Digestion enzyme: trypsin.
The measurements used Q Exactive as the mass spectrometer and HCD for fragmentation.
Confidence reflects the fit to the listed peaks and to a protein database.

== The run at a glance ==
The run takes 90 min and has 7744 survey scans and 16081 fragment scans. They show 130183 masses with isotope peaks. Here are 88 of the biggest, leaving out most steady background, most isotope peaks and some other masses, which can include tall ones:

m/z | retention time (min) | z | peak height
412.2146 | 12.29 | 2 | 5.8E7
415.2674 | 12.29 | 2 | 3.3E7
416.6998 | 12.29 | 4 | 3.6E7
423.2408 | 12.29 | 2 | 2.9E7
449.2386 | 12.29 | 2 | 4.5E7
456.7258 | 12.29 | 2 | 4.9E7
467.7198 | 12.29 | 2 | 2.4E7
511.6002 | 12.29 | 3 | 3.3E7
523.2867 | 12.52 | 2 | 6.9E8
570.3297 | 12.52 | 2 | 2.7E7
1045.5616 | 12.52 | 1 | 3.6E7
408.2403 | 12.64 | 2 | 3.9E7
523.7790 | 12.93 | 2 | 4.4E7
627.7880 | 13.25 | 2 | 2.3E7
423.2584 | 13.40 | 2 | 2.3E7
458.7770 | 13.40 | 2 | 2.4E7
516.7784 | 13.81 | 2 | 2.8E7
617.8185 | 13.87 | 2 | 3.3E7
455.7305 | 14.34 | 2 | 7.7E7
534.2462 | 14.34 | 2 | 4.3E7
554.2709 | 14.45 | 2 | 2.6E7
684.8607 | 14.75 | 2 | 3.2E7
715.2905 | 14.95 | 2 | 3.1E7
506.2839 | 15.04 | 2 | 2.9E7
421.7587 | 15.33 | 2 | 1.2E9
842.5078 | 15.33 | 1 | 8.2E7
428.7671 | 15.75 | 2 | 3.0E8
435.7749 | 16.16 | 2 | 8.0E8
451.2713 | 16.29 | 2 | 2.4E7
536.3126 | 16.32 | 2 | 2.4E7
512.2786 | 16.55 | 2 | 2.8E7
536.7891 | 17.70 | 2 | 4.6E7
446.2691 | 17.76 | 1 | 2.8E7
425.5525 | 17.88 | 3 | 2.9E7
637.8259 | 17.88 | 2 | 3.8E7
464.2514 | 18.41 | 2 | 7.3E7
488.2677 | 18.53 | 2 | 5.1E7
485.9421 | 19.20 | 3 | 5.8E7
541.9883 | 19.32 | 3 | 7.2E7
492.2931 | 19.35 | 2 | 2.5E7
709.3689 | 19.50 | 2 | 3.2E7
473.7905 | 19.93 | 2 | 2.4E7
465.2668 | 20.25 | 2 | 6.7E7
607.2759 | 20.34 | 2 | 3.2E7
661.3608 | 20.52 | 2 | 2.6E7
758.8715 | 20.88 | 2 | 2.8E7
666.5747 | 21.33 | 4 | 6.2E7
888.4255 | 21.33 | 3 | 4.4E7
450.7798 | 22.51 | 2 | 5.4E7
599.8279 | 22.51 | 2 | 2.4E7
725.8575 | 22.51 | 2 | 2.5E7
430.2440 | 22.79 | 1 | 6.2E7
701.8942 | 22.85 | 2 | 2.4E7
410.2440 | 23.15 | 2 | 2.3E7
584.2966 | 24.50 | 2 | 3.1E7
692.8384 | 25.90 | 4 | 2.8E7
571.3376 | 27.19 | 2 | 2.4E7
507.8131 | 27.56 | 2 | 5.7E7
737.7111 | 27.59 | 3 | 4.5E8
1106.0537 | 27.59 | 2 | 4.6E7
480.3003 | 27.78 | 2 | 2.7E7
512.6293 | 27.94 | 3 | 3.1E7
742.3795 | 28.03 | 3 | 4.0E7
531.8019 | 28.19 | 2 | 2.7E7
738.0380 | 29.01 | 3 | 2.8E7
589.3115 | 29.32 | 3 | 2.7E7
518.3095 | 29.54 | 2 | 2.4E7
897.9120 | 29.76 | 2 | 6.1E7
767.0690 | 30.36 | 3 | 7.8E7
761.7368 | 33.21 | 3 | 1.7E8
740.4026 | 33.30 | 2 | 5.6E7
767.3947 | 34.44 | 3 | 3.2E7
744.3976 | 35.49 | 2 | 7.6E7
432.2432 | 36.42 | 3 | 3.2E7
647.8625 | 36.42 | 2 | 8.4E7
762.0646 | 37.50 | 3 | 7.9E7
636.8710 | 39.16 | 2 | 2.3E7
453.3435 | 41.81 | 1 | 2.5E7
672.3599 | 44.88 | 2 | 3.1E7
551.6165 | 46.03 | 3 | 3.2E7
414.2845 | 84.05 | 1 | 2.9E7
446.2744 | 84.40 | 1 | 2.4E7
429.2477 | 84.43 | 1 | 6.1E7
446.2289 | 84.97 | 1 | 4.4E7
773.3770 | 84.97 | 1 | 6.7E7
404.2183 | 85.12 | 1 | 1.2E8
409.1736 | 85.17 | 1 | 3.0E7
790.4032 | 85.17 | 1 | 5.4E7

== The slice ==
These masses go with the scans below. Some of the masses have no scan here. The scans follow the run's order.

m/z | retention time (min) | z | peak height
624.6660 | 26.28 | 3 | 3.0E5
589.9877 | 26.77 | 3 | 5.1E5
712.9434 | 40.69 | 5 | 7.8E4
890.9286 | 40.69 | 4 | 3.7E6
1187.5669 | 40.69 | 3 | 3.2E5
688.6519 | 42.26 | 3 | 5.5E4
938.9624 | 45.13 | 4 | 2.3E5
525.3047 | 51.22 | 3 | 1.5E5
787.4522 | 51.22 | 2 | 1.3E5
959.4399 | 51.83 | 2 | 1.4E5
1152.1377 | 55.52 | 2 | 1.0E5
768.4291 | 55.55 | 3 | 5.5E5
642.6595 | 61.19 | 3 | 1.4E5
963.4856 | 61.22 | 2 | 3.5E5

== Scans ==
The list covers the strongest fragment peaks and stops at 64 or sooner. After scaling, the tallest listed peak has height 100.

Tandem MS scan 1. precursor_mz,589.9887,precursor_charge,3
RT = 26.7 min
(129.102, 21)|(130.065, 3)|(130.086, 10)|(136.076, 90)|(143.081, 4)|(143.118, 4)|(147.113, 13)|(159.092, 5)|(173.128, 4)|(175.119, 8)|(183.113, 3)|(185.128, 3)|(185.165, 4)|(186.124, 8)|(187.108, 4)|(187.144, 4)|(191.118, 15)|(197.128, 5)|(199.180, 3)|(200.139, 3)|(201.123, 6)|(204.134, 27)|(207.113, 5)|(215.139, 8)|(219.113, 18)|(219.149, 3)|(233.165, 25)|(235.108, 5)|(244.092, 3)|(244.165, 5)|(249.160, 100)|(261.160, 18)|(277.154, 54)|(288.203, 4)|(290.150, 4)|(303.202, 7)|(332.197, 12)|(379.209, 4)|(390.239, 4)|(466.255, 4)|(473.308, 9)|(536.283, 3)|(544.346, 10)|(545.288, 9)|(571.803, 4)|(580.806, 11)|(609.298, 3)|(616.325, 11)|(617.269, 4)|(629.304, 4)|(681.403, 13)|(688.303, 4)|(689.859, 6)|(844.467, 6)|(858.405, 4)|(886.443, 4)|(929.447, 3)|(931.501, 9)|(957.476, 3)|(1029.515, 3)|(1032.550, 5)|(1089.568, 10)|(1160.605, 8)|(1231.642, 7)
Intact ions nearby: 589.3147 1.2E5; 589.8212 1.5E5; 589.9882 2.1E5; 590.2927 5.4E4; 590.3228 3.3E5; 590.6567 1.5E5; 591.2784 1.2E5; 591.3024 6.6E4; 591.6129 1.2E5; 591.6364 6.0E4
Assignment: LYIFAAGTSYHAGLVGK (99%)
Identified fragments:
(129.102, 21) (y1-H2O)|(130.065, 3) (?)|(130.086, 10) (y1-NH3)|(136.076, 90) (imm Y)|(143.081, 4) (internal-AA)|(143.118, 4) (?)|(147.113, 13) (y1)|(159.092, 5) (?)|(173.128, 4) (?)|(175.119, 8) (?)|(183.113, 3) (?)|(185.128, 3) (?)|(185.165, 4) (?)|(186.124, 8) (y2-H2O)|(187.108, 4) (y2-NH3)|(187.144, 4) (?)|(191.118, 15) (internal-FA-CO)|(197.128, 5) (?)|(199.180, 3) (?)|(200.139, 3) (?)|(201.123, 6) (?)|(204.134, 27) (y2)|(207.113, 5) (?)|(215.139, 8) (?)|(219.113, 18) (internal-FA)|(219.149, 3) (?)|(233.165, 25) (internal-IF-CO)|(235.108, 5) (?)|(244.092, 3) (?)|(244.165, 5) (?)|(249.160, 100) (a2)|(261.160, 18) (internal-IF)|(277.154, 54) (b2)|(288.203, 4) (?)|(290.150, 4) (internal-FAA)|(303.202, 7) (y3)|(332.197, 12) (internal-IFA)|(379.209, 4) (internal-HAGL)|(390.239, 4) (b3)|(466.255, 4) (y9 2+)|(473.308, 9) (y5)|(536.283, 3) (y11-H2O 2+)|(544.346, 10) (y6)|(545.288, 9) (y11 2+)|(571.803, 4) (y12-H2O 2+)|(580.806, 11) (y12 2+)|(609.298, 3) (?)|(616.325, 11) (y13 2+)|(617.269, 4) (?)|(629.304, 4) (?)|(681.403, 13) (y7)|(688.303, 4) (?)|(689.859, 6) (y14 2+)|(844.467, 6) (y8)|(858.405, 4) (?)|(886.443, 4) (?)|(929.447, 3) (?)|(931.501, 9) (y9)|(957.476, 3) (?)|(1029.515, 3) (?)|(1032.550, 5) (y10)|(1089.568, 10) (y11)|(1160.605, 8) (y12)|(1231.642, 7) (y13)

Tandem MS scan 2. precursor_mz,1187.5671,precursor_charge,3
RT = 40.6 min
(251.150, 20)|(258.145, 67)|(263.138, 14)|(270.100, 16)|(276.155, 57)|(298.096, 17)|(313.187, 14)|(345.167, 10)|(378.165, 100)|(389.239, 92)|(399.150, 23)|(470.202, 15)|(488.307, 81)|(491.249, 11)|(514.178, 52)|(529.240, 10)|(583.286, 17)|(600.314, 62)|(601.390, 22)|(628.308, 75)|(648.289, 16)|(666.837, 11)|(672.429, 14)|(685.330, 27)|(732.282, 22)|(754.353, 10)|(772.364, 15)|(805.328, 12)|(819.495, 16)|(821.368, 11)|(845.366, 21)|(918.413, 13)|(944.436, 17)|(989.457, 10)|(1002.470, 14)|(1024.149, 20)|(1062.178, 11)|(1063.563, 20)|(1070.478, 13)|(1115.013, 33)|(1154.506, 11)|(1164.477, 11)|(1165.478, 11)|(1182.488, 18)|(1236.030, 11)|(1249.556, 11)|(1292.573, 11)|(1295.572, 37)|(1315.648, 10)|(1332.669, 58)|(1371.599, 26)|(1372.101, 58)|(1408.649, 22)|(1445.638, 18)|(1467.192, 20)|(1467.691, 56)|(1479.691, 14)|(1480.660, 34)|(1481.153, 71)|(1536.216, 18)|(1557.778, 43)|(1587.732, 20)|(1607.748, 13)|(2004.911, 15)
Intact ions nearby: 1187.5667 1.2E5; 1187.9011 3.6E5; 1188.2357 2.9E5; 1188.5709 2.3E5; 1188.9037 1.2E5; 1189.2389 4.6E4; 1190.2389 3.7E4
Assignment: VYDLHGSC[Carbamidomethyl]SYILAQVC[Carbamidomethyl]HPQPGDEDFAIVLEK (99%)
Identified fragments:
(251.150, 20) (internal-LH)|(258.145, 67) (y2-H2O)|(263.138, 14) (b2)|(270.100, 16) (internal-C[Carbamidomethyl]H-CO)|(276.155, 57) (y2)|(298.096, 17) (internal-C[Carbamidomethyl]H)|(313.187, 14) (internal-LAQ)|(345.167, 10) (?)|(378.165, 100) (b3)|(389.239, 92) (y3)|(399.150, 23) (internal-PGDE)|(470.202, 15) (?)|(488.307, 81) (y4)|(491.249, 11) (b4)|(514.178, 52) (internal-PGDED)|(529.240, 10) (internal-YDLH)|(583.286, 17) (?)|(600.314, 62) (a5)|(601.390, 22) (y5)|(628.308, 75) (b5)|(648.289, 16) (b11 2+)|(666.837, 11) (y12 2+)|(672.429, 14) (y6)|(685.330, 27) (b6)|(732.282, 22) (?)|(754.353, 10) (b7-H2O)|(772.364, 15) (b7)|(805.328, 12) (?)|(819.495, 16) (y7)|(821.368, 11) (?)|(845.366, 21) (?)|(918.413, 13) (?)|(944.436, 17) (?)|(989.457, 10) (?)|(1002.470, 14) (?)|(1024.149, 20) (?)|(1062.178, 11) (?)|(1063.563, 20) (y9)|(1070.478, 13) (?)|(1115.013, 33) (b19 2+)|(1154.506, 11) (?)|(1164.477, 11) (b10-H2O)|(1165.478, 11) (b10-H2O isotope)|(1182.488, 18) (b10)|(1236.030, 11) (?)|(1249.556, 11) (b22 2+)|(1292.573, 11) (?)|(1295.572, 37) (b11)|(1315.648, 10) (y12-NH3)|(1332.669, 58) (y12)|(1371.599, 26) (b24 2+)|(1372.101, 58) (b24 2+ isotope)|(1408.649, 22) (b12)|(1445.638, 18) (?)|(1467.192, 20) (y26 2+)|(1467.691, 56) (y26 2+ isotope)|(1479.691, 14) (b13)|(1480.660, 34) (b26 2+)|(1481.153, 71) (b26 2+ isotope)|(1536.216, 18) (?)|(1557.778, 43) (y14)|(1587.732, 20) (?)|(1607.748, 13) (b14)|(2004.911, 15) (?)

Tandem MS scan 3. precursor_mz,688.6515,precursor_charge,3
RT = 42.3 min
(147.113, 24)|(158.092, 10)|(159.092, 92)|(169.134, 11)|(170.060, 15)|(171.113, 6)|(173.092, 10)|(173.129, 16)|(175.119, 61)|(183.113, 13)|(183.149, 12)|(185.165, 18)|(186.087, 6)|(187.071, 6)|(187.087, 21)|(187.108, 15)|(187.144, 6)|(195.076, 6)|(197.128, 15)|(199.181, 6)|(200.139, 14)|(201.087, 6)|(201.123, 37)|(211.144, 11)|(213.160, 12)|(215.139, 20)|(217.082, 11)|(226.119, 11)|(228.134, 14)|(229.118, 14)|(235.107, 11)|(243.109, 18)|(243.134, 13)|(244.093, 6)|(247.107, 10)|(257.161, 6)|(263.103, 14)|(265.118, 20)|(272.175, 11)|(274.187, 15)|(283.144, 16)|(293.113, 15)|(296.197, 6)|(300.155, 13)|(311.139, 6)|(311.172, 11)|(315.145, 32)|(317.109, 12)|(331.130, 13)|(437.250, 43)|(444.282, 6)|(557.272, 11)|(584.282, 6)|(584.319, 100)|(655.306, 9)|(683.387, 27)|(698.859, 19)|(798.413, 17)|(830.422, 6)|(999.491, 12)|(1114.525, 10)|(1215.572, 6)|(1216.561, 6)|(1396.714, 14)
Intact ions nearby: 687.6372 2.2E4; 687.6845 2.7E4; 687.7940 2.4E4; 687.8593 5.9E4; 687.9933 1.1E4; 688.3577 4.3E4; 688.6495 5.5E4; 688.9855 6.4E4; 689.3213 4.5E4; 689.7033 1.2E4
Assignment: GAWLEYETDSNDVFYVR (99%)
Identified fragments:
(147.113, 24) (?)|(158.092, 10) (y1-NH3)|(159.092, 92) (imm W)|(169.134, 11) (?)|(170.060, 15) (?)|(171.113, 6) (?)|(173.092, 10) (?)|(173.129, 16) (?)|(175.119, 61) (y1)|(183.113, 13) (?)|(183.149, 12) (?)|(185.165, 18) (?)|(186.087, 6) (?)|(187.071, 6) (?)|(187.087, 21) (?)|(187.108, 15) (?)|(187.144, 6) (?)|(195.076, 6) (?)|(197.128, 15) (?)|(199.181, 6) (?)|(200.139, 14) (?)|(201.087, 6) (?)|(201.123, 37) (?)|(211.144, 11) (?)|(213.160, 12) (?)|(215.139, 20) (internal-LE-CO)|(217.082, 11) (internal-TD)|(226.119, 11) (?)|(228.134, 14) (?)|(229.118, 14) (?)|(235.107, 11) (?)|(243.109, 18) (?)|(243.134, 13) (internal-LE)|(244.093, 6) (?)|(247.107, 10) (?)|(257.161, 6) (y2-NH3)|(263.103, 14) (?)|(265.118, 20) (internal-EY-CO)|(272.175, 11) (?)|(274.187, 15) (y2)|(283.144, 16) (internal-FY-CO)|(293.113, 15) (internal-EY)|(296.197, 6) (?)|(300.155, 13) (?)|(311.139, 6) (internal-FY)|(311.172, 11) (?)|(315.145, 32) (b3)|(317.109, 12) (internal-DSN)|(331.130, 13) (?)|(437.250, 43) (y3)|(444.282, 6) (?)|(557.272, 11) (b5)|(584.282, 6) (?)|(584.319, 100) (y4)|(655.306, 9) (?)|(683.387, 27) (y5)|(698.859, 19) (?)|(798.413, 17) (y6)|(830.422, 6) (?)|(999.491, 12) (y8)|(1114.525, 10) (y9)|(1215.572, 6) (y10)|(1216.561, 6) (?)|(1396.714, 14) (?)

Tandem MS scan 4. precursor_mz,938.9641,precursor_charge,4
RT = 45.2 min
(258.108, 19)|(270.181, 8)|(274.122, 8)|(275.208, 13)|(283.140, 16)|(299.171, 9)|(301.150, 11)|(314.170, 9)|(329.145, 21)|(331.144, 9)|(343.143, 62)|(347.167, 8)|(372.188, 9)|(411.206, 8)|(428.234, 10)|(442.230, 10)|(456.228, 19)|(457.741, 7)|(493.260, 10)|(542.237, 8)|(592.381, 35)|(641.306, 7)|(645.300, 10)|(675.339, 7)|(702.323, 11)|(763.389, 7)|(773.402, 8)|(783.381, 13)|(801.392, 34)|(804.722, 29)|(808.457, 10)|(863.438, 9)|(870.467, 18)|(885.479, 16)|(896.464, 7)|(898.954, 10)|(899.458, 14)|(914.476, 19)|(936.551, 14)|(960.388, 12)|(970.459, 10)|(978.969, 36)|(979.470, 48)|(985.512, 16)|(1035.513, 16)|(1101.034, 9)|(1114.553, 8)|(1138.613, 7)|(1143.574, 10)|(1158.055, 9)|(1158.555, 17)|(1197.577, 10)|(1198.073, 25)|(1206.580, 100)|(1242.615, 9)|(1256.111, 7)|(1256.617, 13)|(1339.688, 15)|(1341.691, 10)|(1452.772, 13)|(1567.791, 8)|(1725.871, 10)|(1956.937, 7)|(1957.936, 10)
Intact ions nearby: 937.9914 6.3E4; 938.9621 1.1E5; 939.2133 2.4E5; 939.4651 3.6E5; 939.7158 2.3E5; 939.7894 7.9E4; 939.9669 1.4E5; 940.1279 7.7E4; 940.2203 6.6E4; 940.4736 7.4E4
Assignment: AASAAC[Carbamidomethyl]LGVLAEQVPNMIC[Carbamidomethyl]ASADLSNSDKTDGFLKK (99%)
Identified fragments:
(258.108, 19) (internal-EQ)|(270.181, 8) (internal-LGV)|(274.122, 8) (internal-C[Carbamidomethyl]L)|(275.208, 13) (y2)|(283.140, 16) (b4-H2O)|(299.171, 9) (?)|(301.150, 11) (b4)|(314.170, 9) (internal-LAE)|(329.145, 21) (internal-AEQ)|(331.144, 9) (internal-C[Carbamidomethyl]LG)|(343.143, 62) (internal-PNM)|(347.167, 8) (?)|(372.188, 9) (b5)|(411.206, 8) (?)|(428.234, 10) (?)|(442.230, 10) (internal-LAEQ)|(456.228, 19) (internal-PNMI)|(457.741, 7) (?)|(493.260, 10) (?)|(542.237, 8) (?)|(592.381, 35) (y5)|(641.306, 7) (?)|(645.300, 10) (b7)|(675.339, 7) (?)|(702.323, 11) (b8)|(763.389, 7) (?)|(773.402, 8) (a9)|(783.381, 13) (b9-H2O)|(801.392, 34) (b9)|(804.722, 29) (y22 3+)|(808.457, 10) (y7)|(863.438, 9) (y16 2+)|(870.467, 18) (?)|(885.479, 16) (?)|(896.464, 7) (b10-H2O)|(898.954, 10) (y17 2+)|(899.458, 14) (y17 2+ isotope)|(914.476, 19) (b10)|(936.551, 14) (y8)|(960.388, 12) (?)|(970.459, 10) (y18-NH3 2+)|(978.969, 36) (y18 2+)|(979.470, 48) (y18 2+ isotope)|(985.512, 16) (b11)|(1035.513, 16) (y19 2+)|(1101.034, 9) (y20 2+)|(1114.553, 8) (b12)|(1138.613, 7) (y10)|(1143.574, 10) (?)|(1158.055, 9) (y21 2+)|(1158.555, 17) (y21 2+ isotope)|(1197.577, 10) (y22-H2O 2+)|(1198.073, 25) (y22-NH3 2+)|(1206.580, 100) (y22 2+)|(1242.615, 9) (b13)|(1256.111, 7) (y23 2+)|(1256.617, 13) (y23 2+ isotope)|(1339.688, 15) (y12)|(1341.691, 10) (b14)|(1452.772, 13) (y13)|(1567.791, 8) (y14)|(1725.871, 10) (y16)|(1956.937, 7) (b19)|(1957.936, 10) (b19 isotope)

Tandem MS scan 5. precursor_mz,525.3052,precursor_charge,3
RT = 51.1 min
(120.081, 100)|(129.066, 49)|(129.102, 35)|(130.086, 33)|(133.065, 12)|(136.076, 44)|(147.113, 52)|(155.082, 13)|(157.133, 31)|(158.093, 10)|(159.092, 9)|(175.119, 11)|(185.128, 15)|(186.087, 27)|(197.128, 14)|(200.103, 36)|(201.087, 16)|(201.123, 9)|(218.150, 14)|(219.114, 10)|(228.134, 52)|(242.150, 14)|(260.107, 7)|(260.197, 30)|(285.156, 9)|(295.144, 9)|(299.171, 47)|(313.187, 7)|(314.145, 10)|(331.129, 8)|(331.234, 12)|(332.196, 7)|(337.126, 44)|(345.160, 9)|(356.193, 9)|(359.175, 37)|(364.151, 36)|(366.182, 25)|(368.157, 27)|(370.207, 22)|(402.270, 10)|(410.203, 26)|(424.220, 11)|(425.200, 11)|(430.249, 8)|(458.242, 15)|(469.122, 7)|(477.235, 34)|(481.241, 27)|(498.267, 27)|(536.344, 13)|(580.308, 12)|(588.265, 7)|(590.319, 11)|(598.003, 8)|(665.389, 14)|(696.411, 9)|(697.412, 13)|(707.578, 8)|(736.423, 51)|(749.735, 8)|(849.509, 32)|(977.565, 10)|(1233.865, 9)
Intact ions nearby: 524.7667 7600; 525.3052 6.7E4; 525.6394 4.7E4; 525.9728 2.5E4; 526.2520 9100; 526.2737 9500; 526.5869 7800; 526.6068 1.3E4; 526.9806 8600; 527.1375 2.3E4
Assignment: GAALNAVQIAEYLIK (99%)
Identified fragments:
(120.081, 100) (?)|(129.066, 49) (b2)|(129.102, 35) (y1-H2O)|(130.086, 33) (y1-NH3)|(133.065, 12) (?)|(136.076, 44) (imm Y)|(147.113, 52) (y1)|(155.082, 13) (?)|(157.133, 31) (?)|(158.093, 10) (?)|(159.092, 9) (?)|(175.119, 11) (?)|(185.128, 15) (?)|(186.087, 27) (?)|(197.128, 14) (?)|(200.103, 36) (b3)|(201.087, 16) (?)|(201.123, 9) (?)|(218.150, 14) (?)|(219.114, 10) (?)|(228.134, 52) (?)|(242.150, 14) (?)|(260.107, 7) (?)|(260.197, 30) (y2)|(285.156, 9) (internal-NAV)|(295.144, 9) (?)|(299.171, 47) (internal-ALN)|(313.187, 7) (b4)|(314.145, 10) (?)|(331.129, 8) (?)|(331.234, 12) (?)|(332.196, 7) (?)|(337.126, 44) (?)|(345.160, 9) (?)|(356.193, 9) (?)|(359.175, 37) (?)|(364.151, 36) (internal-AEY)|(366.182, 25) (?)|(368.157, 27) (?)|(370.207, 22) (internal-AALN)|(402.270, 10) (?)|(410.203, 26) (b5-NH3)|(424.220, 11) (?)|(425.200, 11) (?)|(430.249, 8) (?)|(458.242, 15) (?)|(469.122, 7) (?)|(477.235, 34) (internal-IAEY)|(481.241, 27) (b6-NH3)|(498.267, 27) (b6)|(536.344, 13) (y4)|(580.308, 12) (b7-NH3)|(588.265, 7) (?)|(590.319, 11) (?)|(598.003, 8) (?)|(665.389, 14) (y5)|(696.411, 9) (?)|(697.412, 13) (?)|(707.578, 8) (?)|(736.423, 51) (y6)|(749.735, 8) (?)|(849.509, 32) (y7)|(977.565, 10) (y8)|(1233.865, 9) (?)

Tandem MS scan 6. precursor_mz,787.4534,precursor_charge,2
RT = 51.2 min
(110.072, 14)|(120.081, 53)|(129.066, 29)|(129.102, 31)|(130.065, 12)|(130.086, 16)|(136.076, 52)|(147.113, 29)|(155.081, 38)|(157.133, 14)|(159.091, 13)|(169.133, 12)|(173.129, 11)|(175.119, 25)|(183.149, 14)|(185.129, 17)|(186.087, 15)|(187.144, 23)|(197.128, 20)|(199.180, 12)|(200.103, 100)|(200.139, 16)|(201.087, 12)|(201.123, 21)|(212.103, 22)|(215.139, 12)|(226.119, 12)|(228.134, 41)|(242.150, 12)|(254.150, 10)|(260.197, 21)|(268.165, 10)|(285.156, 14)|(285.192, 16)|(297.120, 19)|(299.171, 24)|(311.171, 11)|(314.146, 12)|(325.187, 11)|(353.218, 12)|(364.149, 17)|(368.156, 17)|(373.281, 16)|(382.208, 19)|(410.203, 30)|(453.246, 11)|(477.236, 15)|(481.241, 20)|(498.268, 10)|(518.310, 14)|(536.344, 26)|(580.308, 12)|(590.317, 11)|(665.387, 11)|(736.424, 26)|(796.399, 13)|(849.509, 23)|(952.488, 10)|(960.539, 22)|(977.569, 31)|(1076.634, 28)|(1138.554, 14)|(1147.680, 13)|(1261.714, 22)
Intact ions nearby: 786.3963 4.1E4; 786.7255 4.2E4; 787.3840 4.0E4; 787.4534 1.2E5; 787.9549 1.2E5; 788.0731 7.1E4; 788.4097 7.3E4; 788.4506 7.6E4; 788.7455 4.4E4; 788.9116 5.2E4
The same neutral mass as scan 5, in a different charge state and at about the same time. Shared peaks include that scan's b6, y1, y2, y4, y5, y6, y7 and y8.
Assignment: GAALNAVQIAEYLIK (99%)
Identified fragments:
(110.072, 14) (?)|(120.081, 53) (?)|(129.066, 29) (b2)|(129.102, 31) (y1-H2O)|(130.065, 12) (?)|(130.086, 16) (y1-NH3)|(136.076, 52) (imm Y)|(147.113, 29) (y1)|(155.081, 38) (?)|(157.133, 14) (internal-AL-CO)|(159.091, 13) (?)|(169.133, 12) (?)|(173.129, 11) (?)|(175.119, 25) (?)|(183.149, 14) (?)|(185.129, 17) (internal-AL)|(186.087, 15) (internal-NA)|(187.144, 23) (?)|(197.128, 20) (?)|(199.180, 12) (?)|(200.103, 100) (b3)|(200.139, 16) (internal-LN-CO)|(201.087, 12) (internal-AE)|(201.123, 21) (?)|(212.103, 22) (?)|(215.139, 12) (?)|(226.119, 12) (?)|(228.134, 41) (internal-LN)|(242.150, 12) (internal-QI)|(254.150, 10) (?)|(260.197, 21) (y2)|(268.165, 10) (?)|(285.156, 14) (internal-NAV)|(285.192, 16) (?)|(297.120, 19) (?)|(299.171, 24) (internal-ALN)|(311.171, 11) (?)|(314.146, 12) (?)|(325.187, 11) (?)|(353.218, 12) (?)|(364.149, 17) (internal-AEY)|(368.156, 17) (?)|(373.281, 16) (y3)|(382.208, 19) (?)|(410.203, 30) (b5-NH3)|(453.246, 11) (?)|(477.236, 15) (internal-IAEY)|(481.241, 20) (b6-NH3)|(498.268, 10) (b6)|(518.310, 14) (?)|(536.344, 26) (y4)|(580.308, 12) (b7-NH3)|(590.317, 11) (?)|(665.387, 11) (y5)|(736.424, 26) (y6)|(796.399, 13) (?)|(849.509, 23) (y7)|(952.488, 10) (?)|(960.539, 22) (y8-NH3)|(977.569, 31) (y8)|(1076.634, 28) (y9)|(1138.554, 14) (?)|(1147.680, 13) (y10)|(1261.714, 22) (y11)

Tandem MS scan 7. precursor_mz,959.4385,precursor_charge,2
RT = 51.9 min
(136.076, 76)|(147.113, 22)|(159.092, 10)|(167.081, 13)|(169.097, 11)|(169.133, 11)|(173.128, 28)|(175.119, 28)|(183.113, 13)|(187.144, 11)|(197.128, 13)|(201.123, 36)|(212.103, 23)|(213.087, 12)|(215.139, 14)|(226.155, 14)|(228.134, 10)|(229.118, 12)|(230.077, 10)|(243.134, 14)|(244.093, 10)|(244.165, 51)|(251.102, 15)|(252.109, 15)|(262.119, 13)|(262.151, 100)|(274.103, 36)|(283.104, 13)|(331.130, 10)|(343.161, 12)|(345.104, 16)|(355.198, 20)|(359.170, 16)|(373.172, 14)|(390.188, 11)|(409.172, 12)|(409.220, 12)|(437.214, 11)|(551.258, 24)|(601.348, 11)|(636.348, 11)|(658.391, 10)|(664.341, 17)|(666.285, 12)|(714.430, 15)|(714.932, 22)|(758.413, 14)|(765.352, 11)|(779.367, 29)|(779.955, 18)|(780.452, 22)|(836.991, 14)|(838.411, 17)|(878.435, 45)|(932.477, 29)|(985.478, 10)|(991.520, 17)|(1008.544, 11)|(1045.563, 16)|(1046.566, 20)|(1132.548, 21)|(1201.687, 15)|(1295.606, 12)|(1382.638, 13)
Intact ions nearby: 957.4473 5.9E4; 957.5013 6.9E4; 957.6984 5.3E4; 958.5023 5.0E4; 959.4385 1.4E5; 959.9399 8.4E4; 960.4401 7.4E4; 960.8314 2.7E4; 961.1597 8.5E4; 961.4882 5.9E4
Assignment: unassigned

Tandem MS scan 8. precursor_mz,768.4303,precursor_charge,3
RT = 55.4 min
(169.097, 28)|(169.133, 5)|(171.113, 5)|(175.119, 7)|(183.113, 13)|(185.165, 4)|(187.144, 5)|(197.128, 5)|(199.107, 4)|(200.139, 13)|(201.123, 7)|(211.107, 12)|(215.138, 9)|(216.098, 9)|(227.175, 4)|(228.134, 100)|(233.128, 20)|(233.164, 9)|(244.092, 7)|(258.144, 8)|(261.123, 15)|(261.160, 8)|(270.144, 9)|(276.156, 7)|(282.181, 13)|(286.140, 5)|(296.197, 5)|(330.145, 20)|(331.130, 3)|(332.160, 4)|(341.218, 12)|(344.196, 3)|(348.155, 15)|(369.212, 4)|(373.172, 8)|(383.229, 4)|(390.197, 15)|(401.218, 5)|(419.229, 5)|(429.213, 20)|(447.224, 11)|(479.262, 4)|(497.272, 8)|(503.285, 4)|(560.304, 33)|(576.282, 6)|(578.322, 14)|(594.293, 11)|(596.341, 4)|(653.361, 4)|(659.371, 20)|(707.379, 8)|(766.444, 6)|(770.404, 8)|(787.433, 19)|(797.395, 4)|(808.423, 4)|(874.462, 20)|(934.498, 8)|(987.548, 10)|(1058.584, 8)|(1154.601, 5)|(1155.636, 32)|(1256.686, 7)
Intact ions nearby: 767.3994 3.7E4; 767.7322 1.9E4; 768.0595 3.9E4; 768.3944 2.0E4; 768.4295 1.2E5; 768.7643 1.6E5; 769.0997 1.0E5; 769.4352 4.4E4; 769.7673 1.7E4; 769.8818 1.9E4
Assignment: INIPYSVFITPALSQVGLNEK (99%)
Identified fragments:
(169.097, 28) (internal-PA)|(169.133, 5) (?)|(171.113, 5) (internal-GL)|(175.119, 7) (?)|(183.113, 13) (internal-LS-H2O)|(185.165, 4) (?)|(187.144, 5) (internal-IT-CO)|(197.128, 5) (internal-IT-H2O)|(199.107, 4) (internal-TP)|(200.139, 13) (a2)|(201.123, 7) (internal-LS)|(211.107, 12) (b2-NH3)|(215.138, 9) (internal-IT)|(216.098, 9) (internal-SQ)|(227.175, 4) (?)|(228.134, 100) (b2)|(233.128, 20) (internal-PY-CO)|(233.164, 9) (internal-FI-CO)|(244.092, 7) (internal-NE)|(258.144, 8) (y2-H2O)|(261.123, 15) (internal-PY)|(261.160, 8) (internal-FI)|(270.144, 9) (internal-TPA)|(276.156, 7) (y2)|(282.181, 13) (internal-PAL)|(286.140, 5) (?)|(296.197, 5) (?)|(330.145, 20) (internal-PYS-H2O)|(331.130, 3) (?)|(332.160, 4) (?)|(341.218, 12) (b3)|(344.196, 3) (?)|(348.155, 15) (internal-PYS)|(369.212, 4) (internal-PALS)|(373.172, 8) (y3-NH3)|(383.229, 4) (internal-ITPA)|(390.197, 15) (y3)|(401.218, 5) (?)|(419.229, 5) (?)|(429.213, 20) (?)|(447.224, 11) (internal-PYSV)|(479.262, 4) (?)|(497.272, 8) (internal-PALSQ)|(503.285, 4) (y4)|(560.304, 33) (y5)|(576.282, 6) (?)|(578.322, 14) (y11 2+)|(594.293, 11) (internal-PYSVF)|(596.341, 4) (internal-PALSQV)|(653.361, 4) (?)|(659.371, 20) (y6)|(707.379, 8) (internal-PYSVFI)|(766.444, 6) (?)|(770.404, 8) (b7-NH3)|(787.433, 19) (b7)|(797.395, 4) (?)|(808.423, 4) (?)|(874.462, 20) (y8)|(934.498, 8) (b8)|(987.548, 10) (y9)|(1058.584, 8) (y10)|(1154.601, 5) (?)|(1155.636, 32) (y11)|(1256.686, 7) (y12)

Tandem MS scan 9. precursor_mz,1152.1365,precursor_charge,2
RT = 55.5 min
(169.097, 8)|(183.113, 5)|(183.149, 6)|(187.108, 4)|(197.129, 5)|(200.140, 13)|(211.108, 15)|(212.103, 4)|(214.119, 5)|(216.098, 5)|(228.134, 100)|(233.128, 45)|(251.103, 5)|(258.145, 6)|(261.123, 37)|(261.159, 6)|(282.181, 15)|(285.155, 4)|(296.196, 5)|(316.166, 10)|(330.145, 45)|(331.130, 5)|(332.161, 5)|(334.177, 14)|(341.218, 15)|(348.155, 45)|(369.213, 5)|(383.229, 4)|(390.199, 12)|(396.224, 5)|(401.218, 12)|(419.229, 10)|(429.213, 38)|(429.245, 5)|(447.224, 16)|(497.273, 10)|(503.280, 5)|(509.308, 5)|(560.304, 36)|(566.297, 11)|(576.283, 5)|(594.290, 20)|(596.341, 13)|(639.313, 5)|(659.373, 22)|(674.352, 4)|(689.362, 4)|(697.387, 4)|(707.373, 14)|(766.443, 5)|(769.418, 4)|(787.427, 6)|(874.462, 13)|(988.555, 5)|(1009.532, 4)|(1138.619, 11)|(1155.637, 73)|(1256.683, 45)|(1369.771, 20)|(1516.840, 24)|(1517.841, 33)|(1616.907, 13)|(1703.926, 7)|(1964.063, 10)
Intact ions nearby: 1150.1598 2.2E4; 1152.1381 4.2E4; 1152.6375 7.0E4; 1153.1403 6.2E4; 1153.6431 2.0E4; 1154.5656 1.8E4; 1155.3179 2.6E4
Same neutral mass as scan 8, in a different charge state and at about the same time. Recurring here: scan 8's b7, y3, y4, y5, y6, y8, y11 and y12.
Assignment: INIPYSVFITPALSQVGLNEK (99%)
Identified fragments:
(169.097, 8) (internal-PA)|(183.113, 5) (?)|(183.149, 6) (?)|(187.108, 4) (internal-SV)|(197.129, 5) (?)|(200.140, 13) (a2)|(211.108, 15) (b2-NH3)|(212.103, 4) (?)|(214.119, 5) (?)|(216.098, 5) (internal-SQ)|(228.134, 100) (b2)|(233.128, 45) (internal-PY-CO)|(251.103, 5) (internal-YS)|(258.145, 6) (y2-H2O)|(261.123, 37) (internal-PY)|(261.159, 6) (internal-FI)|(282.181, 15) (internal-PAL)|(285.155, 4) (internal-QVG)|(296.196, 5) (?)|(316.166, 10) (internal-SVF-H2O)|(330.145, 45) (internal-PYS-H2O)|(331.130, 5) (?)|(332.161, 5) (?)|(334.177, 14) (internal-SVF)|(341.218, 15) (b3)|(348.155, 45) (internal-PYS)|(369.213, 5) (internal-PALS)|(383.229, 4) (internal-ITPA)|(390.199, 12) (y3)|(396.224, 5) (?)|(401.218, 12) (?)|(419.229, 10) (?)|(429.213, 38) (?)|(429.245, 5) (?)|(447.224, 16) (internal-PYSV)|(497.273, 10) (internal-PALSQ)|(503.280, 5) (y4)|(509.308, 5) (?)|(560.304, 36) (y5)|(566.297, 11) (?)|(576.283, 5) (?)|(594.290, 20) (internal-PYSVF)|(596.341, 13) (internal-PALSQV)|(639.313, 5) (?)|(659.373, 22) (y6)|(674.352, 4) (?)|(689.362, 4) (?)|(697.387, 4) (?)|(707.373, 14) (internal-PYSVFI)|(766.443, 5) (?)|(769.418, 4) (b7-H2O)|(787.427, 6) (b7)|(874.462, 13) (y8)|(988.555, 5) (?)|(1009.532, 4) (?)|(1138.619, 11) (y11-NH3)|(1155.637, 73) (y11)|(1256.683, 45) (y12)|(1369.771, 20) (y13)|(1516.840, 24) (b14)|(1517.841, 33) (b14 isotope)|(1616.907, 13) (?)|(1703.926, 7) (?)|(1964.063, 10) (?)

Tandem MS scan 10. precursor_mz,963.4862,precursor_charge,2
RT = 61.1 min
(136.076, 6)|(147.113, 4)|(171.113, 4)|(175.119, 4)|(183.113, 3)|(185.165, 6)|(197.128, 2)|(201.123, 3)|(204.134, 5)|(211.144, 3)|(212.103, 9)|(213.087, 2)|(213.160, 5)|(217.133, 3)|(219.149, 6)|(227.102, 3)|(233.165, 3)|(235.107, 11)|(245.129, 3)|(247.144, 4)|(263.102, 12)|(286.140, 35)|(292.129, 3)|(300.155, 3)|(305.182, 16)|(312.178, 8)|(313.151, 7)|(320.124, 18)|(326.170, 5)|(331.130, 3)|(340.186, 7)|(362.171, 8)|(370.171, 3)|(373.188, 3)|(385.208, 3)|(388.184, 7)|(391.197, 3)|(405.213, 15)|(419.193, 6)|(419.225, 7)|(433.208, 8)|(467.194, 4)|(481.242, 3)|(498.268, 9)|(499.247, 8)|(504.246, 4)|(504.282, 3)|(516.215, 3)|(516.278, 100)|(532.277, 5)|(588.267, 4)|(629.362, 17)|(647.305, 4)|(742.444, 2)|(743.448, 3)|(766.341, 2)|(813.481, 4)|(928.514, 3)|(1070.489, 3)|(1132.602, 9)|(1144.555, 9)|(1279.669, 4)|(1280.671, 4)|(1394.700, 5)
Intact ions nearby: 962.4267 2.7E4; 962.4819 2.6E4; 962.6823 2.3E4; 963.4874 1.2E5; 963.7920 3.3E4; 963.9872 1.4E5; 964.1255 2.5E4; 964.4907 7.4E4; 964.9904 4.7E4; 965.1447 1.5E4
Assignment: LGDFVDFGFDALLPNTGK (99%)
Identified fragments:
(136.076, 6) (?)|(147.113, 4) (y1)|(171.113, 4) (b2)|(175.119, 4) (?)|(183.113, 3) (?)|(185.165, 6) (?)|(197.128, 2) (?)|(201.123, 3) (?)|(204.134, 5) (y2)|(211.144, 3) (internal-LP)|(212.103, 9) (internal-PN)|(213.087, 2) (?)|(213.160, 5) (?)|(217.133, 3) (?)|(219.149, 6) (internal-FV-CO)|(227.102, 3) (?)|(233.165, 3) (?)|(235.107, 11) (internal-DF-CO)|(245.129, 3) (?)|(247.144, 4) (internal-FV)|(263.102, 12) (internal-DF)|(286.140, 35) (b3)|(292.129, 3) (?)|(300.155, 3) (internal-DAL)|(305.182, 16) (y3)|(312.178, 8) (?)|(313.151, 7) (internal-PNT)|(320.124, 18) (internal-GDF)|(326.170, 5) (?)|(331.130, 3) (?)|(340.186, 7) (?)|(362.171, 8) (internal-DFV)|(370.171, 3) (internal-PNTG)|(373.188, 3) (?)|(385.208, 3) (?)|(388.184, 7) (?)|(391.197, 3) (?)|(405.213, 15) (a4)|(419.193, 6) (internal-GDFV)|(419.225, 7) (y4)|(433.208, 8) (b4)|(467.194, 4) (internal-DFGF)|(481.242, 3) (?)|(498.268, 9) (y5-H2O)|(499.247, 8) (y5-NH3)|(504.246, 4) (?)|(504.282, 3) (a5)|(516.215, 3) (?)|(516.278, 100) (y5)|(532.277, 5) (b5)|(588.267, 4) (?)|(629.362, 17) (y6)|(647.305, 4) (b6)|(742.444, 2) (y7)|(743.448, 3) (?)|(766.341, 2) (?)|(813.481, 4) (y8)|(928.514, 3) (y9)|(1070.489, 3) (?)|(1132.602, 9) (y11)|(1144.555, 9) (?)|(1279.669, 4) (y12)|(1280.671, 4) (y12 isotope)|(1394.700, 5) (y13)

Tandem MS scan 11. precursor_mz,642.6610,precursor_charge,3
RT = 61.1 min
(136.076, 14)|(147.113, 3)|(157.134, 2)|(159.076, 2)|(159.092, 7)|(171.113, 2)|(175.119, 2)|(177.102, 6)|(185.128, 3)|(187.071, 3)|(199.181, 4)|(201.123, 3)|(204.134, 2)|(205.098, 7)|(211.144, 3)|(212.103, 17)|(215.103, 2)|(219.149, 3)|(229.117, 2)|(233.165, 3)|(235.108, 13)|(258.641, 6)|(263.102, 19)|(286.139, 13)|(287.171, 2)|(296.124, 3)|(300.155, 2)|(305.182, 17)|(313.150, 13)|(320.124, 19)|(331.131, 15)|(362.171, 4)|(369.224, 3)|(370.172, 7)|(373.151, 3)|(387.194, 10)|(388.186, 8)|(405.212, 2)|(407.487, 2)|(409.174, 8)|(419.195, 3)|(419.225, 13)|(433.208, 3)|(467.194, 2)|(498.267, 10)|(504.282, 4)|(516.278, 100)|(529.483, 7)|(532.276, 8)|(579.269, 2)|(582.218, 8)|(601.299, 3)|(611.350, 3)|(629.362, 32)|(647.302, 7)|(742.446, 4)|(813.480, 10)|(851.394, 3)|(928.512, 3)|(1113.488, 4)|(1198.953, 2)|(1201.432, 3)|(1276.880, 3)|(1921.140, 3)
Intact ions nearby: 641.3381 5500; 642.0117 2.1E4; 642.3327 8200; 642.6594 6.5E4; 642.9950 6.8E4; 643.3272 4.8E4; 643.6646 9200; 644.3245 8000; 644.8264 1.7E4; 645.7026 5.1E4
Same neutral mass as scan 10, in a different charge state and at about the same time. The peaks in common include scan 10's y2, y3, y4, y5, y6, y7, y8 and y9.
Assignment: LGDFVDFGFDALLPNTGK (99%)
Identified fragments:
(136.076, 14) (?)|(147.113, 3) (y1)|(157.134, 2) (internal-AL-CO)|(159.076, 2) (internal-TG)|(159.092, 7) (?)|(171.113, 2) (b2)|(175.119, 2) (?)|(177.102, 6) (internal-FG-CO)|(185.128, 3) (internal-AL)|(187.071, 3) (internal-DA)|(199.181, 4) (?)|(201.123, 3) (?)|(204.134, 2) (y2)|(205.098, 7) (internal-FG)|(211.144, 3) (internal-LP)|(212.103, 17) (internal-PN)|(215.103, 2) (internal-VD)|(219.149, 3) (?)|(229.117, 2) (?)|(233.165, 3) (?)|(235.108, 13) (internal-DF-CO)|(258.641, 6) (y5 2+)|(263.102, 19) (internal-DF)|(286.139, 13) (b3)|(287.171, 2) (y3-H2O)|(296.124, 3) (?)|(300.155, 2) (internal-DAL)|(305.182, 17) (y3)|(313.150, 13) (internal-PNT)|(320.124, 19) (internal-GDF)|(331.131, 15) (?)|(362.171, 4) (internal-DFV)|(369.224, 3) (?)|(370.172, 7) (internal-PNTG)|(373.151, 3) (?)|(387.194, 10) (?)|(388.186, 8) (?)|(405.212, 2) (a4)|(407.487, 2) (?)|(409.174, 8) (?)|(419.195, 3) (internal-GDFV)|(419.225, 13) (y4)|(433.208, 3) (b4)|(467.194, 2) (internal-DFGF)|(498.267, 10) (y5-H2O)|(504.282, 4) (a5)|(516.278, 100) (y5)|(529.483, 7) (?)|(532.276, 8) (b5)|(579.269, 2) (?)|(582.218, 8) (?)|(601.299, 3) (?)|(611.350, 3) (y6-H2O)|(629.362, 32) (y6)|(647.302, 7) (b6)|(742.446, 4) (y7)|(813.480, 10) (y8)|(851.394, 3) (b8)|(928.512, 3) (y9)|(1113.488, 4) (b10)|(1198.953, 2) (?)|(1201.432, 3) (?)|(1276.880, 3) (?)|(1921.140, 3) (?)

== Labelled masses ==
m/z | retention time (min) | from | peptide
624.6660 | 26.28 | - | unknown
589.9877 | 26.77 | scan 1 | LYIFAAGTSYHAGLVGK
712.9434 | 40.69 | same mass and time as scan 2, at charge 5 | VYDLHGSC[Carbamidomethyl]SYILAQVC[Carbamidomethyl]HPQPGDEDFAIVLEK
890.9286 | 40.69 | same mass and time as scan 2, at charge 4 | VYDLHGSC[Carbamidomethyl]SYILAQVC[Carbamidomethyl]HPQPGDEDFAIVLEK
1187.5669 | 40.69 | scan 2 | VYDLHGSC[Carbamidomethyl]SYILAQVC[Carbamidomethyl]HPQPGDEDFAIVLEK
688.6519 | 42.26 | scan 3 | GAWLEYETDSNDVFYVR
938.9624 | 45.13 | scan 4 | AASAAC[Carbamidomethyl]LGVLAEQVPNMIC[Carbamidomethyl]ASADLSNSDKTDGFLKK
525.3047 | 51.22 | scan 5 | GAALNAVQIAEYLIK
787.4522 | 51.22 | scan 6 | GAALNAVQIAEYLIK
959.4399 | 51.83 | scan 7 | unknown
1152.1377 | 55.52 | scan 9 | INIPYSVFITPALSQVGLNEK
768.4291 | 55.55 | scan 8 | INIPYSVFITPALSQVGLNEK
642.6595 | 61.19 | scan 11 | LGDFVDFGFDALLPNTGK
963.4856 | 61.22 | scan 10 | LGDFVDFGFDALLPNTGK